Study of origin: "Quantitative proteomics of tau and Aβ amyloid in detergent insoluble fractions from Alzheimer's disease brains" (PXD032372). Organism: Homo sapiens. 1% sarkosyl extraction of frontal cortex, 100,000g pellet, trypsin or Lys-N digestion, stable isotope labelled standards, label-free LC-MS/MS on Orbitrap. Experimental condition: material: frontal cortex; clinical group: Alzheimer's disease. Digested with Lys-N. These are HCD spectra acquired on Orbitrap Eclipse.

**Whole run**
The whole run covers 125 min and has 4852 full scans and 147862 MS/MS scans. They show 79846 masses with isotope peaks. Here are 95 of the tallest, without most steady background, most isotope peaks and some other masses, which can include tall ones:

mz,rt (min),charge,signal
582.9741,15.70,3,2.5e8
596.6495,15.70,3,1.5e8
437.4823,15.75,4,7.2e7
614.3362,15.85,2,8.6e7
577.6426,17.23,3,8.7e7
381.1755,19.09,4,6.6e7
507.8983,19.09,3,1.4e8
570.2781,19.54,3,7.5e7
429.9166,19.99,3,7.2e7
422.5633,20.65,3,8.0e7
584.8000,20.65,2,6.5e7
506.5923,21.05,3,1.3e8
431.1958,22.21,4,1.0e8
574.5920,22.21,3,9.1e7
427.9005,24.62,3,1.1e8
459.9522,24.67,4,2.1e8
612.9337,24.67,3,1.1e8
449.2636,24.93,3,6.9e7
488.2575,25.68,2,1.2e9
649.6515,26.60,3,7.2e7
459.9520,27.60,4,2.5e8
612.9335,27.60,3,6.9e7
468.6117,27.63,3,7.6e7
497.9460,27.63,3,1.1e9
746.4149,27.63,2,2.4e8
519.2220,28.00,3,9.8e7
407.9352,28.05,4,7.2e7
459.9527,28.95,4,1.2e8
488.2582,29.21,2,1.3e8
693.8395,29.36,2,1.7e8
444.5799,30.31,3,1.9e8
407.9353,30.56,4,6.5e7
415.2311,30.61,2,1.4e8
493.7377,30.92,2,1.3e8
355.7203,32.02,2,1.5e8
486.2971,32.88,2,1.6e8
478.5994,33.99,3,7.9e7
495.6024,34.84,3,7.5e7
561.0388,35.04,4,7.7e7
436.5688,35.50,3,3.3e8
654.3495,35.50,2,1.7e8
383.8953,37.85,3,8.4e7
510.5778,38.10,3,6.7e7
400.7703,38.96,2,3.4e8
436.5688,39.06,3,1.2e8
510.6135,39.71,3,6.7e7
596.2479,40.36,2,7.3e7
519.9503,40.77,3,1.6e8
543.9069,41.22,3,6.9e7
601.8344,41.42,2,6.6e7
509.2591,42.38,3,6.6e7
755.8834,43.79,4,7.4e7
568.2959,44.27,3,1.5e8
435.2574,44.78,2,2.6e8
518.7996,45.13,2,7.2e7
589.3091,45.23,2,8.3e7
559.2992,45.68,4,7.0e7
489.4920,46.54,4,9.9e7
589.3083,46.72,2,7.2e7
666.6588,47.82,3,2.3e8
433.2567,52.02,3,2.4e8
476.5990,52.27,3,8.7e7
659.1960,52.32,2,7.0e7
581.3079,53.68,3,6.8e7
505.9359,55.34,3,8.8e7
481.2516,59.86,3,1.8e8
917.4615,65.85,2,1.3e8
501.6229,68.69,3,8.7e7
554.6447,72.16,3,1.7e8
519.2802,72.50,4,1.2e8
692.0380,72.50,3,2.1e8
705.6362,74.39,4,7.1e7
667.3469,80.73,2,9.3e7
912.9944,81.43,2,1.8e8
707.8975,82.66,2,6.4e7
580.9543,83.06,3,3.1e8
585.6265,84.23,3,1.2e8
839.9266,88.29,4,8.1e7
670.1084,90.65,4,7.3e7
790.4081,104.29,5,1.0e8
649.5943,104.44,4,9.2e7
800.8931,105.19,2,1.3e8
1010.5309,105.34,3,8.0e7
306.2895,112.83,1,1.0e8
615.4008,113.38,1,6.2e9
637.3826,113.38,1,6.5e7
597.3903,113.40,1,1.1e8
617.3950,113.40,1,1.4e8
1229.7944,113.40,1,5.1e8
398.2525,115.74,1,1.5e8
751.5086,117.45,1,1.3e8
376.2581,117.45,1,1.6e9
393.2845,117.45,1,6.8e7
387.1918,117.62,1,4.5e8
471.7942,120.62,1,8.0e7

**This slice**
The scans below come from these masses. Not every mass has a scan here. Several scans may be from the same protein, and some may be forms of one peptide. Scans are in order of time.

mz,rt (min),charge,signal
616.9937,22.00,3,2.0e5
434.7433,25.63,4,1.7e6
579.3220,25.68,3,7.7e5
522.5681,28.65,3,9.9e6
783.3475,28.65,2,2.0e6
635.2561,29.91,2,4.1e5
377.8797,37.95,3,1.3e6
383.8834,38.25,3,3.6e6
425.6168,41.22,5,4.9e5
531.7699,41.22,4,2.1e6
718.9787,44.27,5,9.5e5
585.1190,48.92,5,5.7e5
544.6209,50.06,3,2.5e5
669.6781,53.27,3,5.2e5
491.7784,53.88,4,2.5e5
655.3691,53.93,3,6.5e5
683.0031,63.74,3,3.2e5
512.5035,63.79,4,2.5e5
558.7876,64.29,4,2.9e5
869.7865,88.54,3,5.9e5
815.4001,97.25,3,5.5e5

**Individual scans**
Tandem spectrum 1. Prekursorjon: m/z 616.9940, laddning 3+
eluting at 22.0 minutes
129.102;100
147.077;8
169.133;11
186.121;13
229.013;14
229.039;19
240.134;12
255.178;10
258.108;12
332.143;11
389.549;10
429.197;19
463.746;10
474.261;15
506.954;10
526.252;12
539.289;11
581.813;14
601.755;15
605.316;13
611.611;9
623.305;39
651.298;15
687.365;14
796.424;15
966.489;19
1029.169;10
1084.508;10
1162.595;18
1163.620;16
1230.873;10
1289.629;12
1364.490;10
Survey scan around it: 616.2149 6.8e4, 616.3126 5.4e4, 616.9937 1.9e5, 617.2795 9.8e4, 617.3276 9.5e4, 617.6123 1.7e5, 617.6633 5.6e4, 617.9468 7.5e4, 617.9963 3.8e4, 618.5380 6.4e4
Peak assignments:
332.14 → y3
429.20 → y4
526.25 → y5
623.31 → y6
966.49 → y9
1162.60 → y11
581.81 → y11++
796.42 → y15++
687.37 → b6
240.13 → b2-H2O
605.32 → b11-NH3++
Top hit: KEVDSKPVSQKPPPPSE
Confidence: probable, 90%
From: BAG family molecular chaperone regulator 3 (BAG3, O95817)

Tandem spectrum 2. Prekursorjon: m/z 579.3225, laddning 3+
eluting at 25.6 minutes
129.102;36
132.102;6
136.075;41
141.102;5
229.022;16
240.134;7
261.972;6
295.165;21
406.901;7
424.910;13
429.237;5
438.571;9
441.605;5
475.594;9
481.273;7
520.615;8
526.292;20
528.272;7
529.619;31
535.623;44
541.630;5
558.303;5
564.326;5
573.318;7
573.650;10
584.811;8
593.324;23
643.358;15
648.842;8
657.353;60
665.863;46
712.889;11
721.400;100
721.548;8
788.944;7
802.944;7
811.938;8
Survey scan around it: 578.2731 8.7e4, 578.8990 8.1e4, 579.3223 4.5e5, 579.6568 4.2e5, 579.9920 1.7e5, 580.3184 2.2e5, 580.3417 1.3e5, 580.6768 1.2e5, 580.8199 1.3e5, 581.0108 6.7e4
Peak assignments:
132.10 → y1
295.17 → y2
429.24 → b8++
593.32 → b11++
657.35 → b12++
721.40 → b13++
528.27 → b10-NH3++
584.81 → b11-NH3++
648.84 → b12-NH3++
712.89 → b13-NH3++
573.32 → p-H2O+++
573.65 → p-NH3+++
136.08 → imm Y
Top hit: KNRAGSSRQSIQKYI
Confidence: probable, 90%
From: Histone H1.0 (H1-0, P07305)

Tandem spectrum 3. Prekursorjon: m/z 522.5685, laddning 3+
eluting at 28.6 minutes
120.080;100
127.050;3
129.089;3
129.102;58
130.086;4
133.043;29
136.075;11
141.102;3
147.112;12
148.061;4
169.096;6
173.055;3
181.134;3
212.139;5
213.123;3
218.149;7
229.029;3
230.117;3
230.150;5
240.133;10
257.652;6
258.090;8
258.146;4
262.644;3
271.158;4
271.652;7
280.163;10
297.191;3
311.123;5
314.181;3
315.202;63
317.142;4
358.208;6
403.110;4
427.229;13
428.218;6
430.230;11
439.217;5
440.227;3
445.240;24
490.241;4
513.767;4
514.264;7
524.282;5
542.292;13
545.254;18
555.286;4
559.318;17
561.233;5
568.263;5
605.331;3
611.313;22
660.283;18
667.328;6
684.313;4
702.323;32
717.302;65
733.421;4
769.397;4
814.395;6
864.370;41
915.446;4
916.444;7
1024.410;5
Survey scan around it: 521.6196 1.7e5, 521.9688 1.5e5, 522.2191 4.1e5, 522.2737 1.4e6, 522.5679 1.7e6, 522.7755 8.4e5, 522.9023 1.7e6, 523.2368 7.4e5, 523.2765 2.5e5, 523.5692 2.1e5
Peak assignments:
147.11 → y1
218.15 → y2
315.20 → y3
430.23 → y4
545.25 → y5
660.28 → y6
717.30 → y7
864.37 → y8
1024.41 → y9
561.23 → y10++
230.15 → b2
358.21 → b3
445.24 → b4
542.29 → b5
271.65 → b5++
702.32 → b6
129.10 → y1-H2O
130.09 → y1-NH3
297.19 → y3-H2O
212.14 → b2-H2O
213.12 → b2-NH3
427.23 → b4-H2O
428.22 → b4-NH3
524.28 → b5-H2O
262.64 → b5-H2O++
684.31 → b6-H2O
141.10 → int(PA-CO)
169.10 → int(PA)
173.06 → int(GD)
258.09 → int(PC[+57.0215])
403.11 → int(GDDD)
120.08 → imm F
133.04 → imm C(cam)
Top hit: KTQSPC[+57.0215]FGDDDPAK
Confidence: secure, 99%
From: Secernin-1 (SCRN1, Q12765)

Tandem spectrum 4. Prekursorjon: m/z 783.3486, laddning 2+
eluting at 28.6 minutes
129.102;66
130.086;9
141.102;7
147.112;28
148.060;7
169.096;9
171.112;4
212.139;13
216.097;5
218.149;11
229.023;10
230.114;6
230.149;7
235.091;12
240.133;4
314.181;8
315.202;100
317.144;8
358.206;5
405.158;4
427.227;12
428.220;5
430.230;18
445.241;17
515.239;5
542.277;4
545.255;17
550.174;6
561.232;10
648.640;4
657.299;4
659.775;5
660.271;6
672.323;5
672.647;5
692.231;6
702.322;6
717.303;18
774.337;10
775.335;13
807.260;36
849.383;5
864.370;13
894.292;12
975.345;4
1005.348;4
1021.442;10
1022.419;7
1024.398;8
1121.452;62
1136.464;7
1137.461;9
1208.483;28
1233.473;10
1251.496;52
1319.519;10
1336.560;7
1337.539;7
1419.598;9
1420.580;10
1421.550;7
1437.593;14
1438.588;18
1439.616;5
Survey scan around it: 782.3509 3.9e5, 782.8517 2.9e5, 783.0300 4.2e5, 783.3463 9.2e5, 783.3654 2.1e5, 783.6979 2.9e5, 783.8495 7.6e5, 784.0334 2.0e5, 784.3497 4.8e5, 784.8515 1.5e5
The same neutral mass as scan 3, at another charge and at about the same time. The peaks in common include that scan's y3, y4, y5, y6, y7, y8, y9 and y10++.
Peak assignments:
147.11 → y1
218.15 → y2
315.20 → y3
430.23 → y4
545.26 → y5
660.27 → y6
717.30 → y7
864.37 → y8
1024.40 → y9
1121.45 → y10
561.23 → y10++
1208.48 → y11
1336.56 → y12
1437.59 → y13
230.15 → b2
358.21 → b3
445.24 → b4
702.32 → b6
849.38 → b7
1021.44 → b9
1136.46 → b10
1251.50 → b11
1419.60 → b13
129.10 → y1-H2O
130.09 → y1-NH3
1319.52 → y12-NH3
659.78 → y12-H2O++
1420.58 → y13-NH3
212.14 → b2-H2O
427.23 → b4-H2O
428.22 → b4-NH3
1233.47 → b11-H2O
774.34 → p-H2O++
141.10 → int(PA-CO)
169.10 → int(PA)
216.10 → int(QS)
230.11 → int(TQ)
317.14 → int(TQS)
405.16 → int(PC[+57.0215]F)
692.23 → int(PC[+57.0215]FGDD)
1137.46 → b10 isotope
1438.59 → y13 isotope
Top hit: KTQSPC[+57.0215]FGDDDPAK
Confidence: secure, 99%
From: Secernin-1 (SCRN1, Q12765)

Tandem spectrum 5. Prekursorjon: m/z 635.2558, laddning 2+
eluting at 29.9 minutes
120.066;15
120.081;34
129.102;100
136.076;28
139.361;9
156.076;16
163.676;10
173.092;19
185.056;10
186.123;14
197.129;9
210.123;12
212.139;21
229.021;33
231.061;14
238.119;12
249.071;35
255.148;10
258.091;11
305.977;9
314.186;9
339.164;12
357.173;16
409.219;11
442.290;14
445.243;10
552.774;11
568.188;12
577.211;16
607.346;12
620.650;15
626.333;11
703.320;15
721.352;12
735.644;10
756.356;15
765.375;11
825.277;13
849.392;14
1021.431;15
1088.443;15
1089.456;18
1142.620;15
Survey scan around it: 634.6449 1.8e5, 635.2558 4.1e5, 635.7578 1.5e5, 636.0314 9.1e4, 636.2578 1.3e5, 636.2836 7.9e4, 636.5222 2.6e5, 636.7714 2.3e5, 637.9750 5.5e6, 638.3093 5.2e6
Compared with scan 4, this peptide measures about 296.19 Da lighter. Recurring here: scan 4's b4, b7 and b9. Moved by the same mass: that scan's y5 to 249.07 (y2 here), y8 to 568.19 (y5 here), y10 to 825.28 (y7 here).
Peak assignments:
249.07 → y2
568.19 → y5
825.28 → y7
445.24 → b4
849.39 → b7
1021.43 → b9
231.06 → y2-H2O
212.14 → b2-H2O
577.21 → int(PC[+57.0215]FGD)
120.08 → imm F
Top hit: KTQSPC[+57.0215]FGDDD
Confidence: probable, 90%
From: Secernin-1 (SCRN1, Q12765)

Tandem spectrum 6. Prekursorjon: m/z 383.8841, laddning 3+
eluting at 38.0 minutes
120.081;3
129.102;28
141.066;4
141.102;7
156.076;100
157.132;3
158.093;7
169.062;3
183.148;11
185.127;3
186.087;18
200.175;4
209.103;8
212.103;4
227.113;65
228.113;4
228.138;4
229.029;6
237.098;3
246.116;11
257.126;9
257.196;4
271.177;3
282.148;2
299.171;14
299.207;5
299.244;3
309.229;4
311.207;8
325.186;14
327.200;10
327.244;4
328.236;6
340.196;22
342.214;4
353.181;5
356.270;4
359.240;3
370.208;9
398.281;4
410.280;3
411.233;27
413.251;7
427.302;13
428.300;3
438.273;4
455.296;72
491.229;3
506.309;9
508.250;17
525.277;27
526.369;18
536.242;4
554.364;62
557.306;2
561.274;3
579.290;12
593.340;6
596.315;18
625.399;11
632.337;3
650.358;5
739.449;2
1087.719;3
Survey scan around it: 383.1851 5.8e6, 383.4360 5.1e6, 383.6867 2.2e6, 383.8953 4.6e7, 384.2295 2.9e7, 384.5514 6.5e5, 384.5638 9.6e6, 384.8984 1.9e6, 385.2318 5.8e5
Peak assignments:
359.24 → y3
506.31 → y4
593.34 → y5
650.36 → y6
342.21 → b4
413.25 → b5
557.31 → b7
185.13 → y2-H2O
325.19 → b4-NH3
257.20 → a3
120.08 → imm F
Top hit: KGVGASGSFRLA
Confidence: probable, 90%
From: Histone H1.0 (H1-0, P07305)
Probable co-eluting peptide: KVVAGVANALAH (3+), giving y1 156.08, y2 227.11, y3 340.20, y4 411.23, b5 455.30, y5 525.28, b6 554.36, y6 596.32, b7 625.40, b8 739.45

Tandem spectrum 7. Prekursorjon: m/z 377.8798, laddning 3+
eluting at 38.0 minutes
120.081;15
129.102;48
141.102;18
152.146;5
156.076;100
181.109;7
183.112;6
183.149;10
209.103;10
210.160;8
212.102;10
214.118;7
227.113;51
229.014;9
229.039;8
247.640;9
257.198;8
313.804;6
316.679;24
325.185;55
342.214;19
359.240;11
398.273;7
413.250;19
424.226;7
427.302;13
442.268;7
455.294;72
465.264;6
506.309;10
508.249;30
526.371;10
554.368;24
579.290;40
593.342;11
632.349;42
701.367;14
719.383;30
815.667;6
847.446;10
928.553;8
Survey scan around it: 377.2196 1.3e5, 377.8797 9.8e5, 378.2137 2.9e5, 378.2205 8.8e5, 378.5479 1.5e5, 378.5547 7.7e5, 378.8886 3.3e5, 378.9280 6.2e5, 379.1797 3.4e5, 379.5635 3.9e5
Against scan 6, the neutral mass is about 18.01 Da lighter. Recurring here: scan 6's b4, b5, y3 and y4. Shifted by that mass: that scan's y6 to 632.35.
Peak assignments:
359.24 → y3
506.31 → y4
632.35 → y6
316.68 → y6++
719.38 → y7
847.45 → y9
424.23 → y9++
342.21 → b4
413.25 → b5
701.37 → y7-H2O
325.19 → b4-NH3
257.20 → a3
214.12 → int(GVG)
120.08 → imm F
Top hit: KGVGASGS[-18.0106]FRLA
Confidence: favoured, 65%
Alternative assignments: KGVGAS[-18.0106]GSFRLA [outside chance, 5%]
From: Histone H1.0 (H1-0, P07305), if the peptide is right

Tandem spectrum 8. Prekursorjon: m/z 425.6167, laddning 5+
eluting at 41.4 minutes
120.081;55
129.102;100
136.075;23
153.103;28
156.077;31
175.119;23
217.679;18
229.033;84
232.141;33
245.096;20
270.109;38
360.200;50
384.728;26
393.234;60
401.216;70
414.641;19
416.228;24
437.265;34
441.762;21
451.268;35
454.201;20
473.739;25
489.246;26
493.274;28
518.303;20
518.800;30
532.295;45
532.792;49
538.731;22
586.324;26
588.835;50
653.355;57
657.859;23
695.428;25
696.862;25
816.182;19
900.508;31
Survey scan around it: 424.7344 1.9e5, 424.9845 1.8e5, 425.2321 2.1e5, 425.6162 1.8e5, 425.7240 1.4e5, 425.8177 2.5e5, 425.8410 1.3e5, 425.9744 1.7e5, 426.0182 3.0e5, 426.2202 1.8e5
Peak assignments:
175.12 → y1
232.14 → y2
360.20 → y3
489.25 → y4
532.30 → b9++
588.84 → b10++
653.36 → b11++
696.86 → b12++
532.79 → b9++ isotope
Top hit: KAHEWARAIIESDQEQGR
Confidence: probable, 90%
From: Secernin-1 (SCRN1, Q12765)

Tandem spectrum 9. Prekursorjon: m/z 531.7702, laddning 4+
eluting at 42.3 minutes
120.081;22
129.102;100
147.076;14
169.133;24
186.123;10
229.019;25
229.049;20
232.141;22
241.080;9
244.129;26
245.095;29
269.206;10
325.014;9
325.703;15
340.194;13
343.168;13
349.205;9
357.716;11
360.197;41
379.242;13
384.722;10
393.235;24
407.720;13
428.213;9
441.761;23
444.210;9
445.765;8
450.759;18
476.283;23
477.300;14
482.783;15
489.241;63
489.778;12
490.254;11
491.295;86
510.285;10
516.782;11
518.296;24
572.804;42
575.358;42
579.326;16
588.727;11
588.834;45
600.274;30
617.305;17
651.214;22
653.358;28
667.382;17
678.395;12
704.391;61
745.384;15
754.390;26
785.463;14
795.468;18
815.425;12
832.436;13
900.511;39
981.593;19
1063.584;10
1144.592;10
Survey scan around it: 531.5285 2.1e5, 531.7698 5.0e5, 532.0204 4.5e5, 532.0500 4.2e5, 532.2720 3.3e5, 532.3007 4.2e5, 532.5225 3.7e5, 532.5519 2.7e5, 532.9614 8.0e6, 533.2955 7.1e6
Same neutral mass as scan 8, at another charge. Shared peaks include scan 8's b10++, b11++, y2, y3 and y4.
Peak assignments:
232.14 → y2
360.20 → y3
489.24 → y4
617.31 → y5
1063.58 → b9
588.83 → b10++
653.36 → b11++
754.39 → b13++
343.17 → y3-NH3
600.27 → y5-NH3
745.38 → b13-H2O++
Top hit: KAHEWARAIIESDQEQGR
Confidence: probable, 90%
From: Secernin-1 (SCRN1, Q12765)

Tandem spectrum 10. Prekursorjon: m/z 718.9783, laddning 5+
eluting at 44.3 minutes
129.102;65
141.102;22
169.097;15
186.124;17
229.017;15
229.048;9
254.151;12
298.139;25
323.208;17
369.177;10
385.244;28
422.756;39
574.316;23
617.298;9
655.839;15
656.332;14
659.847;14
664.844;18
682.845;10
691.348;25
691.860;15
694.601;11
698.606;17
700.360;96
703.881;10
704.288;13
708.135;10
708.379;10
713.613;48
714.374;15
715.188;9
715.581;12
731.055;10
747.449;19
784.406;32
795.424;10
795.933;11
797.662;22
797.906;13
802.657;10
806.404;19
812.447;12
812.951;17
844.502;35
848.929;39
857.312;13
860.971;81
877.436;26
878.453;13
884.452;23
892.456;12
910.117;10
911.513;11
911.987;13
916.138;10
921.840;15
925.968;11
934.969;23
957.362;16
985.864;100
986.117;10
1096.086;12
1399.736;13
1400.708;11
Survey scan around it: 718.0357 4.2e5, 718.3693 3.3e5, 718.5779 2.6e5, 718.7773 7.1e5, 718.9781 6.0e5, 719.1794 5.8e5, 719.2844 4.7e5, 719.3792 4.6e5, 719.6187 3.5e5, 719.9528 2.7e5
Peak assignments:
385.24 → y4
747.45 → y7
844.50 → y8
422.76 → y8++
812.45 → y16++
860.97 → y17++
574.32 → y17+++
664.84 → b13++
1399.74 → b14
700.36 → b14++
784.41 → b16++
848.93 → b17++
884.45 → b18++
934.97 → b19++
1096.09 → b22++
731.06 → b22+++
655.84 → b13-H2O++
656.33 → b13-NH3++
691.35 → b14-H2O++
925.97 → b19-H2O++
141.10 → int(AP-CO)
169.10 → int(AP)
254.15 → int(PGV)
298.14 → int(PAE)
323.21 → int(PPK)
369.18 → int(APAE)
812.95 → y16++ isotope
Top hit: KSVATEERAAPSTAPAEATPPKPGEAEAPPKHPGVL at M+2
Confidence: probable, 90%
From: BAG family molecular chaperone regulator 3 (BAG3, O95817)

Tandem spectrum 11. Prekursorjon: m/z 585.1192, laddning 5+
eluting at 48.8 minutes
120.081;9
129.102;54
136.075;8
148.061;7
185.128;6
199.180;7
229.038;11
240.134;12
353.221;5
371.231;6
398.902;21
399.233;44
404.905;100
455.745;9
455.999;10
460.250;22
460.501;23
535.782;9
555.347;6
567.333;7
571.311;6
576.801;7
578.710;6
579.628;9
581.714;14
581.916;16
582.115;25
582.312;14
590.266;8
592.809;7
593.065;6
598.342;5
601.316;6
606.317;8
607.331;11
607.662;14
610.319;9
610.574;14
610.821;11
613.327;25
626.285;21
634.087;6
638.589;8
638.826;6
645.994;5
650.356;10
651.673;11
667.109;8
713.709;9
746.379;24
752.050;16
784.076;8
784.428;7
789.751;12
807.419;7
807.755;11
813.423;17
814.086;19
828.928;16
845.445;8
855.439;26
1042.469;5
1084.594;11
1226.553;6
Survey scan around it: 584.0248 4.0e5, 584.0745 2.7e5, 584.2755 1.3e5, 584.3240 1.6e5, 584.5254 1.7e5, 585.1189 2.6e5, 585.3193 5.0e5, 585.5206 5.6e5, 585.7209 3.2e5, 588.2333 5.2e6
Peak assignments:
404.91 → y10+++
613.33 → y16+++
651.67 → y17+++
713.71 → y19+++
752.05 → y20+++
789.75 → y21+++
813.42 → y22+++
371.23 → b3
555.35 → b5
1084.59 → b10
855.44 → b16++
598.34 → y10-NH3++
240.13 → b2-H2O
353.22 → b3-H2O
582.31 → b11-H2O++
581.71 → p-NH3^5
626.29 → int(PEGRAD)
581.92 → p-NH3^5 isotope
582.12 → p-NH3^5 2nd isotope
Top hit: KELLALDSVDPEGRADVRQARRDGVR
Confidence: probable, 90%
From: BAG family molecular chaperone regulator 3 (BAG3, O95817)

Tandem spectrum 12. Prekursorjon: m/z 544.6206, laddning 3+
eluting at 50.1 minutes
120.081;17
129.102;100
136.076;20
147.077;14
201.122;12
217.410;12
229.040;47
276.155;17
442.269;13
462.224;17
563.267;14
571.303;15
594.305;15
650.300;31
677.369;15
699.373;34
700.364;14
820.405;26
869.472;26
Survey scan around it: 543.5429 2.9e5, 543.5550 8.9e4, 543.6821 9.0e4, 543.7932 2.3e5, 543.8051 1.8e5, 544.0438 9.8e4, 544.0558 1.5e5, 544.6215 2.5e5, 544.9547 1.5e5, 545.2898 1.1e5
Peak assignments:
276.16 → y2
462.22 → y4
563.27 → y5
650.30 → y6
820.41 → y8
442.27 → b4
571.30 → b5
699.37 → b6
869.47 → b8
201.12 → int(LS)
Top hit: KELAEQLGLSTGEKE
Confidence: secure, 99%
From: Eukaryotic translation initiation factor 3 subunit G (EIF3G, O75821)

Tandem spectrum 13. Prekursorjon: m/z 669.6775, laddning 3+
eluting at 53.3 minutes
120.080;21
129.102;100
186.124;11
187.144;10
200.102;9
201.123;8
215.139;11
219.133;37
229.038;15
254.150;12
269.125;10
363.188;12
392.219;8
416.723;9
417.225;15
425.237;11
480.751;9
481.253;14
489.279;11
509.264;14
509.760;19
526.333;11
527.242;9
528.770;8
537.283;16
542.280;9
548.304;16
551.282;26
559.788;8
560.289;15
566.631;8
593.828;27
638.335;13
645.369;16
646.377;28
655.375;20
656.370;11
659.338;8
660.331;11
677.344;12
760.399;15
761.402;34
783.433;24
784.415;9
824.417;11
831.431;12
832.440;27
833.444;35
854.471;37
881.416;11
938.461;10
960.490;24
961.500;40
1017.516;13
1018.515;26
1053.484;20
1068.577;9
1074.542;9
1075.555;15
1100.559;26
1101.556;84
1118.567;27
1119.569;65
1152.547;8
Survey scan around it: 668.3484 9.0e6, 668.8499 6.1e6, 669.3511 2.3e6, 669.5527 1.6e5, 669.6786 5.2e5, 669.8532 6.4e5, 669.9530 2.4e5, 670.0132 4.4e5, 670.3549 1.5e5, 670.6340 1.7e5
Peak assignments:
363.19 → y3
548.30 → y5
677.34 → y6
824.42 → y7
938.46 → y8
1053.48 → y9
527.24 → y9++
1152.55 → y10
526.33 → b5
655.38 → b6
783.43 → b7
392.22 → b7++
854.47 → b8
1068.58 → b10
659.34 → y6-H2O
881.42 → y16-NH3++
120.08 → imm F
Top hit: KVQGLEQAVDNFEGKKTD at M+1
Confidence: secure, 99%
From: BAG family molecular chaperone regulator 3 (BAG3, O95817)

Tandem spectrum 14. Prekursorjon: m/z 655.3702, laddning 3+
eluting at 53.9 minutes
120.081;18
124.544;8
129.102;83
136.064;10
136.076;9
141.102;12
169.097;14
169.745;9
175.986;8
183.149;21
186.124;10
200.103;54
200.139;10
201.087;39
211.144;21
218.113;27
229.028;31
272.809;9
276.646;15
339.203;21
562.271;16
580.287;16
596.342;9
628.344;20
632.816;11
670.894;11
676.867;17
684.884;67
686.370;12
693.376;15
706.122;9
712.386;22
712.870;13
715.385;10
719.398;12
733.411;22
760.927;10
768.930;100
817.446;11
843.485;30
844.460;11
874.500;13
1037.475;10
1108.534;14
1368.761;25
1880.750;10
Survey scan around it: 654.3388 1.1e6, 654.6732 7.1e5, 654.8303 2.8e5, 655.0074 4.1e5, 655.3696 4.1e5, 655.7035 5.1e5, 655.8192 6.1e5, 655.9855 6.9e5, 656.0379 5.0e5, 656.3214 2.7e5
Peak assignments:
218.11 → y2
596.34 → y6
200.14 → b2
628.34 → b12++
1368.76 → b13
684.88 → b13++
733.41 → b14++
768.93 → b15++
200.10 → y2-H2O
201.09 → y2-NH3
339.20 → int(PIQ)
120.08 → imm F
Top hit: KANAGKPKDPTFIPAPIQA
Confidence: probable, 90%
From: Angiotensinogen (AGT, P01019)

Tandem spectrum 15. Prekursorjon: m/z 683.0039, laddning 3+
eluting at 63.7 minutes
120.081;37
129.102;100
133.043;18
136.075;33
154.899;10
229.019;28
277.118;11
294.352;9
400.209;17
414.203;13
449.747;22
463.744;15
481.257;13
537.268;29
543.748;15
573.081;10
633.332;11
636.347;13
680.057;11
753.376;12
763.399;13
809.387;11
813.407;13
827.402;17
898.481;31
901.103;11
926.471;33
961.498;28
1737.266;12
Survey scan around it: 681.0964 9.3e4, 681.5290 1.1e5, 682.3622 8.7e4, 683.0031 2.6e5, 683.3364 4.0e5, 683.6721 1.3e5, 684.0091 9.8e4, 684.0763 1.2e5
Peak assignments:
537.27 → y4
636.35 → y5
961.50 → y8
481.26 → y8++
827.40 → b6
414.20 → b6++
926.47 → b7
463.74 → b7++
543.75 → b8++
809.39 → b6-H2O
898.48 → a7
277.12 → int(EF)
120.08 → imm F
133.04 → imm C(cam)
136.08 → imm Y
Top hit: KERYSYVC[+57.0215]PDLVKEFN
Confidence: probable, 90%
From: Actin-related protein 3 (ACTR3, P61158)

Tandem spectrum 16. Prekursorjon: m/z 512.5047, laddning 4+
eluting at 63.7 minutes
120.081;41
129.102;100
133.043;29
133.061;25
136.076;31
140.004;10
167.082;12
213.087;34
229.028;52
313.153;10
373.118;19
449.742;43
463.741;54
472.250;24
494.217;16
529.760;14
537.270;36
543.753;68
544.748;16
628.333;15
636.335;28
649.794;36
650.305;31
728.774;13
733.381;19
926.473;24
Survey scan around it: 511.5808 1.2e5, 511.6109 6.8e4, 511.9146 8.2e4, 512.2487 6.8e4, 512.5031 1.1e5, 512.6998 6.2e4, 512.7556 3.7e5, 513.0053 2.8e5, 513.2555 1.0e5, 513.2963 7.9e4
Same neutral mass as scan 15, in a different charge state and at about the same time. Shared peaks include scan 15's b7, b7++, b8++, y4 and y5.
Peak assignments:
133.06 → y1
537.27 → y4
636.34 → y5
926.47 → b7
463.74 → b7++
543.75 → b8++
649.79 → b10++
472.25 → y8-H2O++
213.09 → int(PD)
373.12 → int(C[+57.0215]PD)
120.08 → imm F
133.04 → imm C(cam)
136.08 → imm Y
Top hit: KERYSYVC[+57.0215]PDLVKEFN
Confidence: probable, 90%
From: Actin-related protein 3 (ACTR3, P61158)

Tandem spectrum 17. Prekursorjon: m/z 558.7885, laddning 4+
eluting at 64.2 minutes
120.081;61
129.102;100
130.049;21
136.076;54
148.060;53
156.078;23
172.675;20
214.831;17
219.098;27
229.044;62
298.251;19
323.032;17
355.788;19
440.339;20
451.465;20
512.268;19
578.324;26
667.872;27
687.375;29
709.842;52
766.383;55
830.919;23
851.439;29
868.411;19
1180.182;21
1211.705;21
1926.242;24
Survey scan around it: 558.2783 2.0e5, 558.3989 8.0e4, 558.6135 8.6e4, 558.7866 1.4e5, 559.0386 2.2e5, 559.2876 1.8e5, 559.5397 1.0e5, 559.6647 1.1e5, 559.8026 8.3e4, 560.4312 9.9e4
Peak assignments:
148.06 → y1
219.10 → y2
129.10 → b2++
709.84 → b12++
766.38 → b13++
851.44 → b15++
130.05 → y1-H2O
136.08 → imm Y
Top hit: KKSTDHPKYSDMIVAAIQAE
Confidence: probable, 90%
From: Histone H1.0 (H1-0, P07305)

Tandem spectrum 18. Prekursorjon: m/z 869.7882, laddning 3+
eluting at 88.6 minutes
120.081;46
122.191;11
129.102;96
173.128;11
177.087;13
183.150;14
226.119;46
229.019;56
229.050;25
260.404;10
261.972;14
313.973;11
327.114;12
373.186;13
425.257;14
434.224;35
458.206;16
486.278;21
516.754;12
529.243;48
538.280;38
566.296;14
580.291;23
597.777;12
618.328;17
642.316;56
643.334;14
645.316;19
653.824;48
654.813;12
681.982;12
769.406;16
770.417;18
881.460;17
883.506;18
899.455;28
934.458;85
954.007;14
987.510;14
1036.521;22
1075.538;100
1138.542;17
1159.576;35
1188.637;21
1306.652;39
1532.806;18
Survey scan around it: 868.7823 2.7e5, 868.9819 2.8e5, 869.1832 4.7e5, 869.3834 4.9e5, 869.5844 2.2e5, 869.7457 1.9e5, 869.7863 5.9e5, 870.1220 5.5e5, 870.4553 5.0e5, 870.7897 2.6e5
Peak assignments:
177.09 → y2
434.22 → y4
1075.54 → y10
538.28 → y10++
1188.64 → y11
934.46 → b9
1159.58 → b11
580.29 → b11++
1306.65 → b12
653.82 → b12++
1532.81 → b14
645.32 → b12-NH3++
226.12 → int(PQ)
373.19 → int(PQF)
458.21 → int(IPSC[+57.0215])
529.24 → int(PSC[+57.0215]IA)
120.08 → imm F
Top hit: KLGYAGNTEPQFIIPSC[+57.0215]IAIKESA
Confidence: probable, 90%
From: Actin-related protein 3 (ACTR3, P61158)

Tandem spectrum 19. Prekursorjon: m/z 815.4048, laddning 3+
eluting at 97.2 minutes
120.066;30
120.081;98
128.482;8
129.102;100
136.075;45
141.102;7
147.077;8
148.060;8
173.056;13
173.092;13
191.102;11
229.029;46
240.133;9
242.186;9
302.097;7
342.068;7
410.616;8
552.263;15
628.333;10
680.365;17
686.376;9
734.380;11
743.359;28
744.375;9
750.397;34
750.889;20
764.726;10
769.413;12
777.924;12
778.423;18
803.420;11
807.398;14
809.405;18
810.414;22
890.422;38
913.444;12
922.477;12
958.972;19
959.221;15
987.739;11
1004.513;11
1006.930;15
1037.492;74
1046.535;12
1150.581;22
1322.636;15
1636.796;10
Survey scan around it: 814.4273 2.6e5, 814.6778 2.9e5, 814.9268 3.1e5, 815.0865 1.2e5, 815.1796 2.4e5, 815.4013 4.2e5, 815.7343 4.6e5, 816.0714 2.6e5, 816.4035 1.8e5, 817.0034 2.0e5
Peak assignments:
120.07 → y1
191.10 → y2
552.26 → y5
680.37 → y6
809.41 → y7
922.48 → y8
628.33 → b6
743.36 → b7
890.42 → b8
1037.49 → b9
1150.58 → b10
1322.64 → b12
173.09 → y2-H2O
173.06 → int(GD)
302.10 → int(GDE)
120.08 → imm F
136.08 → imm Y
Top hit: KGVDDLDFFIGDEAIEKPTYAT
Confidence: probable, 90%
From: Actin-related protein 3 (ACTR3, P61158)

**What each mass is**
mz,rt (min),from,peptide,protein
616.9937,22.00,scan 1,KEVDSKPVSQKPPPPSE,BAG3
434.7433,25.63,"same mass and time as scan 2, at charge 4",KNRAGSSRQSIQKYI,H1-0
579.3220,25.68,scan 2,KNRAGSSRQSIQKYI,H1-0
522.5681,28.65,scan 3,KTQSPC[+57.0215]FGDDDPAK,SCRN1
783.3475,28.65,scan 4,KTQSPC[+57.0215]FGDDDPAK,SCRN1
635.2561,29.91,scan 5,KTQSPC[+57.0215]FGDDD,SCRN1
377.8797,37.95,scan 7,KGVGASGS[-18.0106]FRLA (uncertain),"H1-0, if the peptide is right"
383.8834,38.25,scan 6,KGVGASGSFRLA,H1-0
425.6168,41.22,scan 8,KAHEWARAIIESDQEQGR,SCRN1
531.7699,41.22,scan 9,KAHEWARAIIESDQEQGR,SCRN1
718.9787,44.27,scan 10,KSVATEERAAPSTAPAEATPPKPGEAEAPPKHPGVL at M+2,BAG3
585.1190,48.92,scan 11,KELLALDSVDPEGRADVRQARRDGVR,BAG3
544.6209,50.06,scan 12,KELAEQLGLSTGEKE,EIF3G
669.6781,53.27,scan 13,KVQGLEQAVDNFEGKKTD at M+1,BAG3
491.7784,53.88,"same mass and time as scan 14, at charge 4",KANAGKPKDPTFIPAPIQA,AGT
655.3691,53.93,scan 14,KANAGKPKDPTFIPAPIQA,AGT
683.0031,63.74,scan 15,KERYSYVC[+57.0215]PDLVKEFN,ACTR3
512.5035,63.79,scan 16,KERYSYVC[+57.0215]PDLVKEFN,ACTR3
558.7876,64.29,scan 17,KKSTDHPKYSDMIVAAIQAE,H1-0
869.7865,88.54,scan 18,KLGYAGNTEPQFIIPSC[+57.0215]IAIKESA,ACTR3
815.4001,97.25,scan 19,KGVDDLDFFIGDEAIEKPTYAT,ACTR3

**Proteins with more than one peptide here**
- Scans 1, 10, 11 and 13: 4 peptides of BAG family molecular chaperone regulator 3 (BAG3, O95817). These scans cover residues 344-360, 388-423, 431-448 and 460-485 of its 575 residues.
- Scans 2, 6 and 17: 3 peptides of Histone H1.0 (H1-0, P07305). These scans cover residues 20-54 and 85-96 of its 194 residues. Scan 7 may belong here too.
- Scans 3, 4, 5, 8 and 9: 3 peptides of Secernin-1 (SCRN1, Q12765). These scans cover residues 319-332 and 349-366 of its 414 residues.
- Scans 15, 16, 18 and 19: 3 peptides of Actin-related protein 3 (ACTR3, P61158). These scans cover residues 18-41, 53-74 and 228-243 of its 418 residues.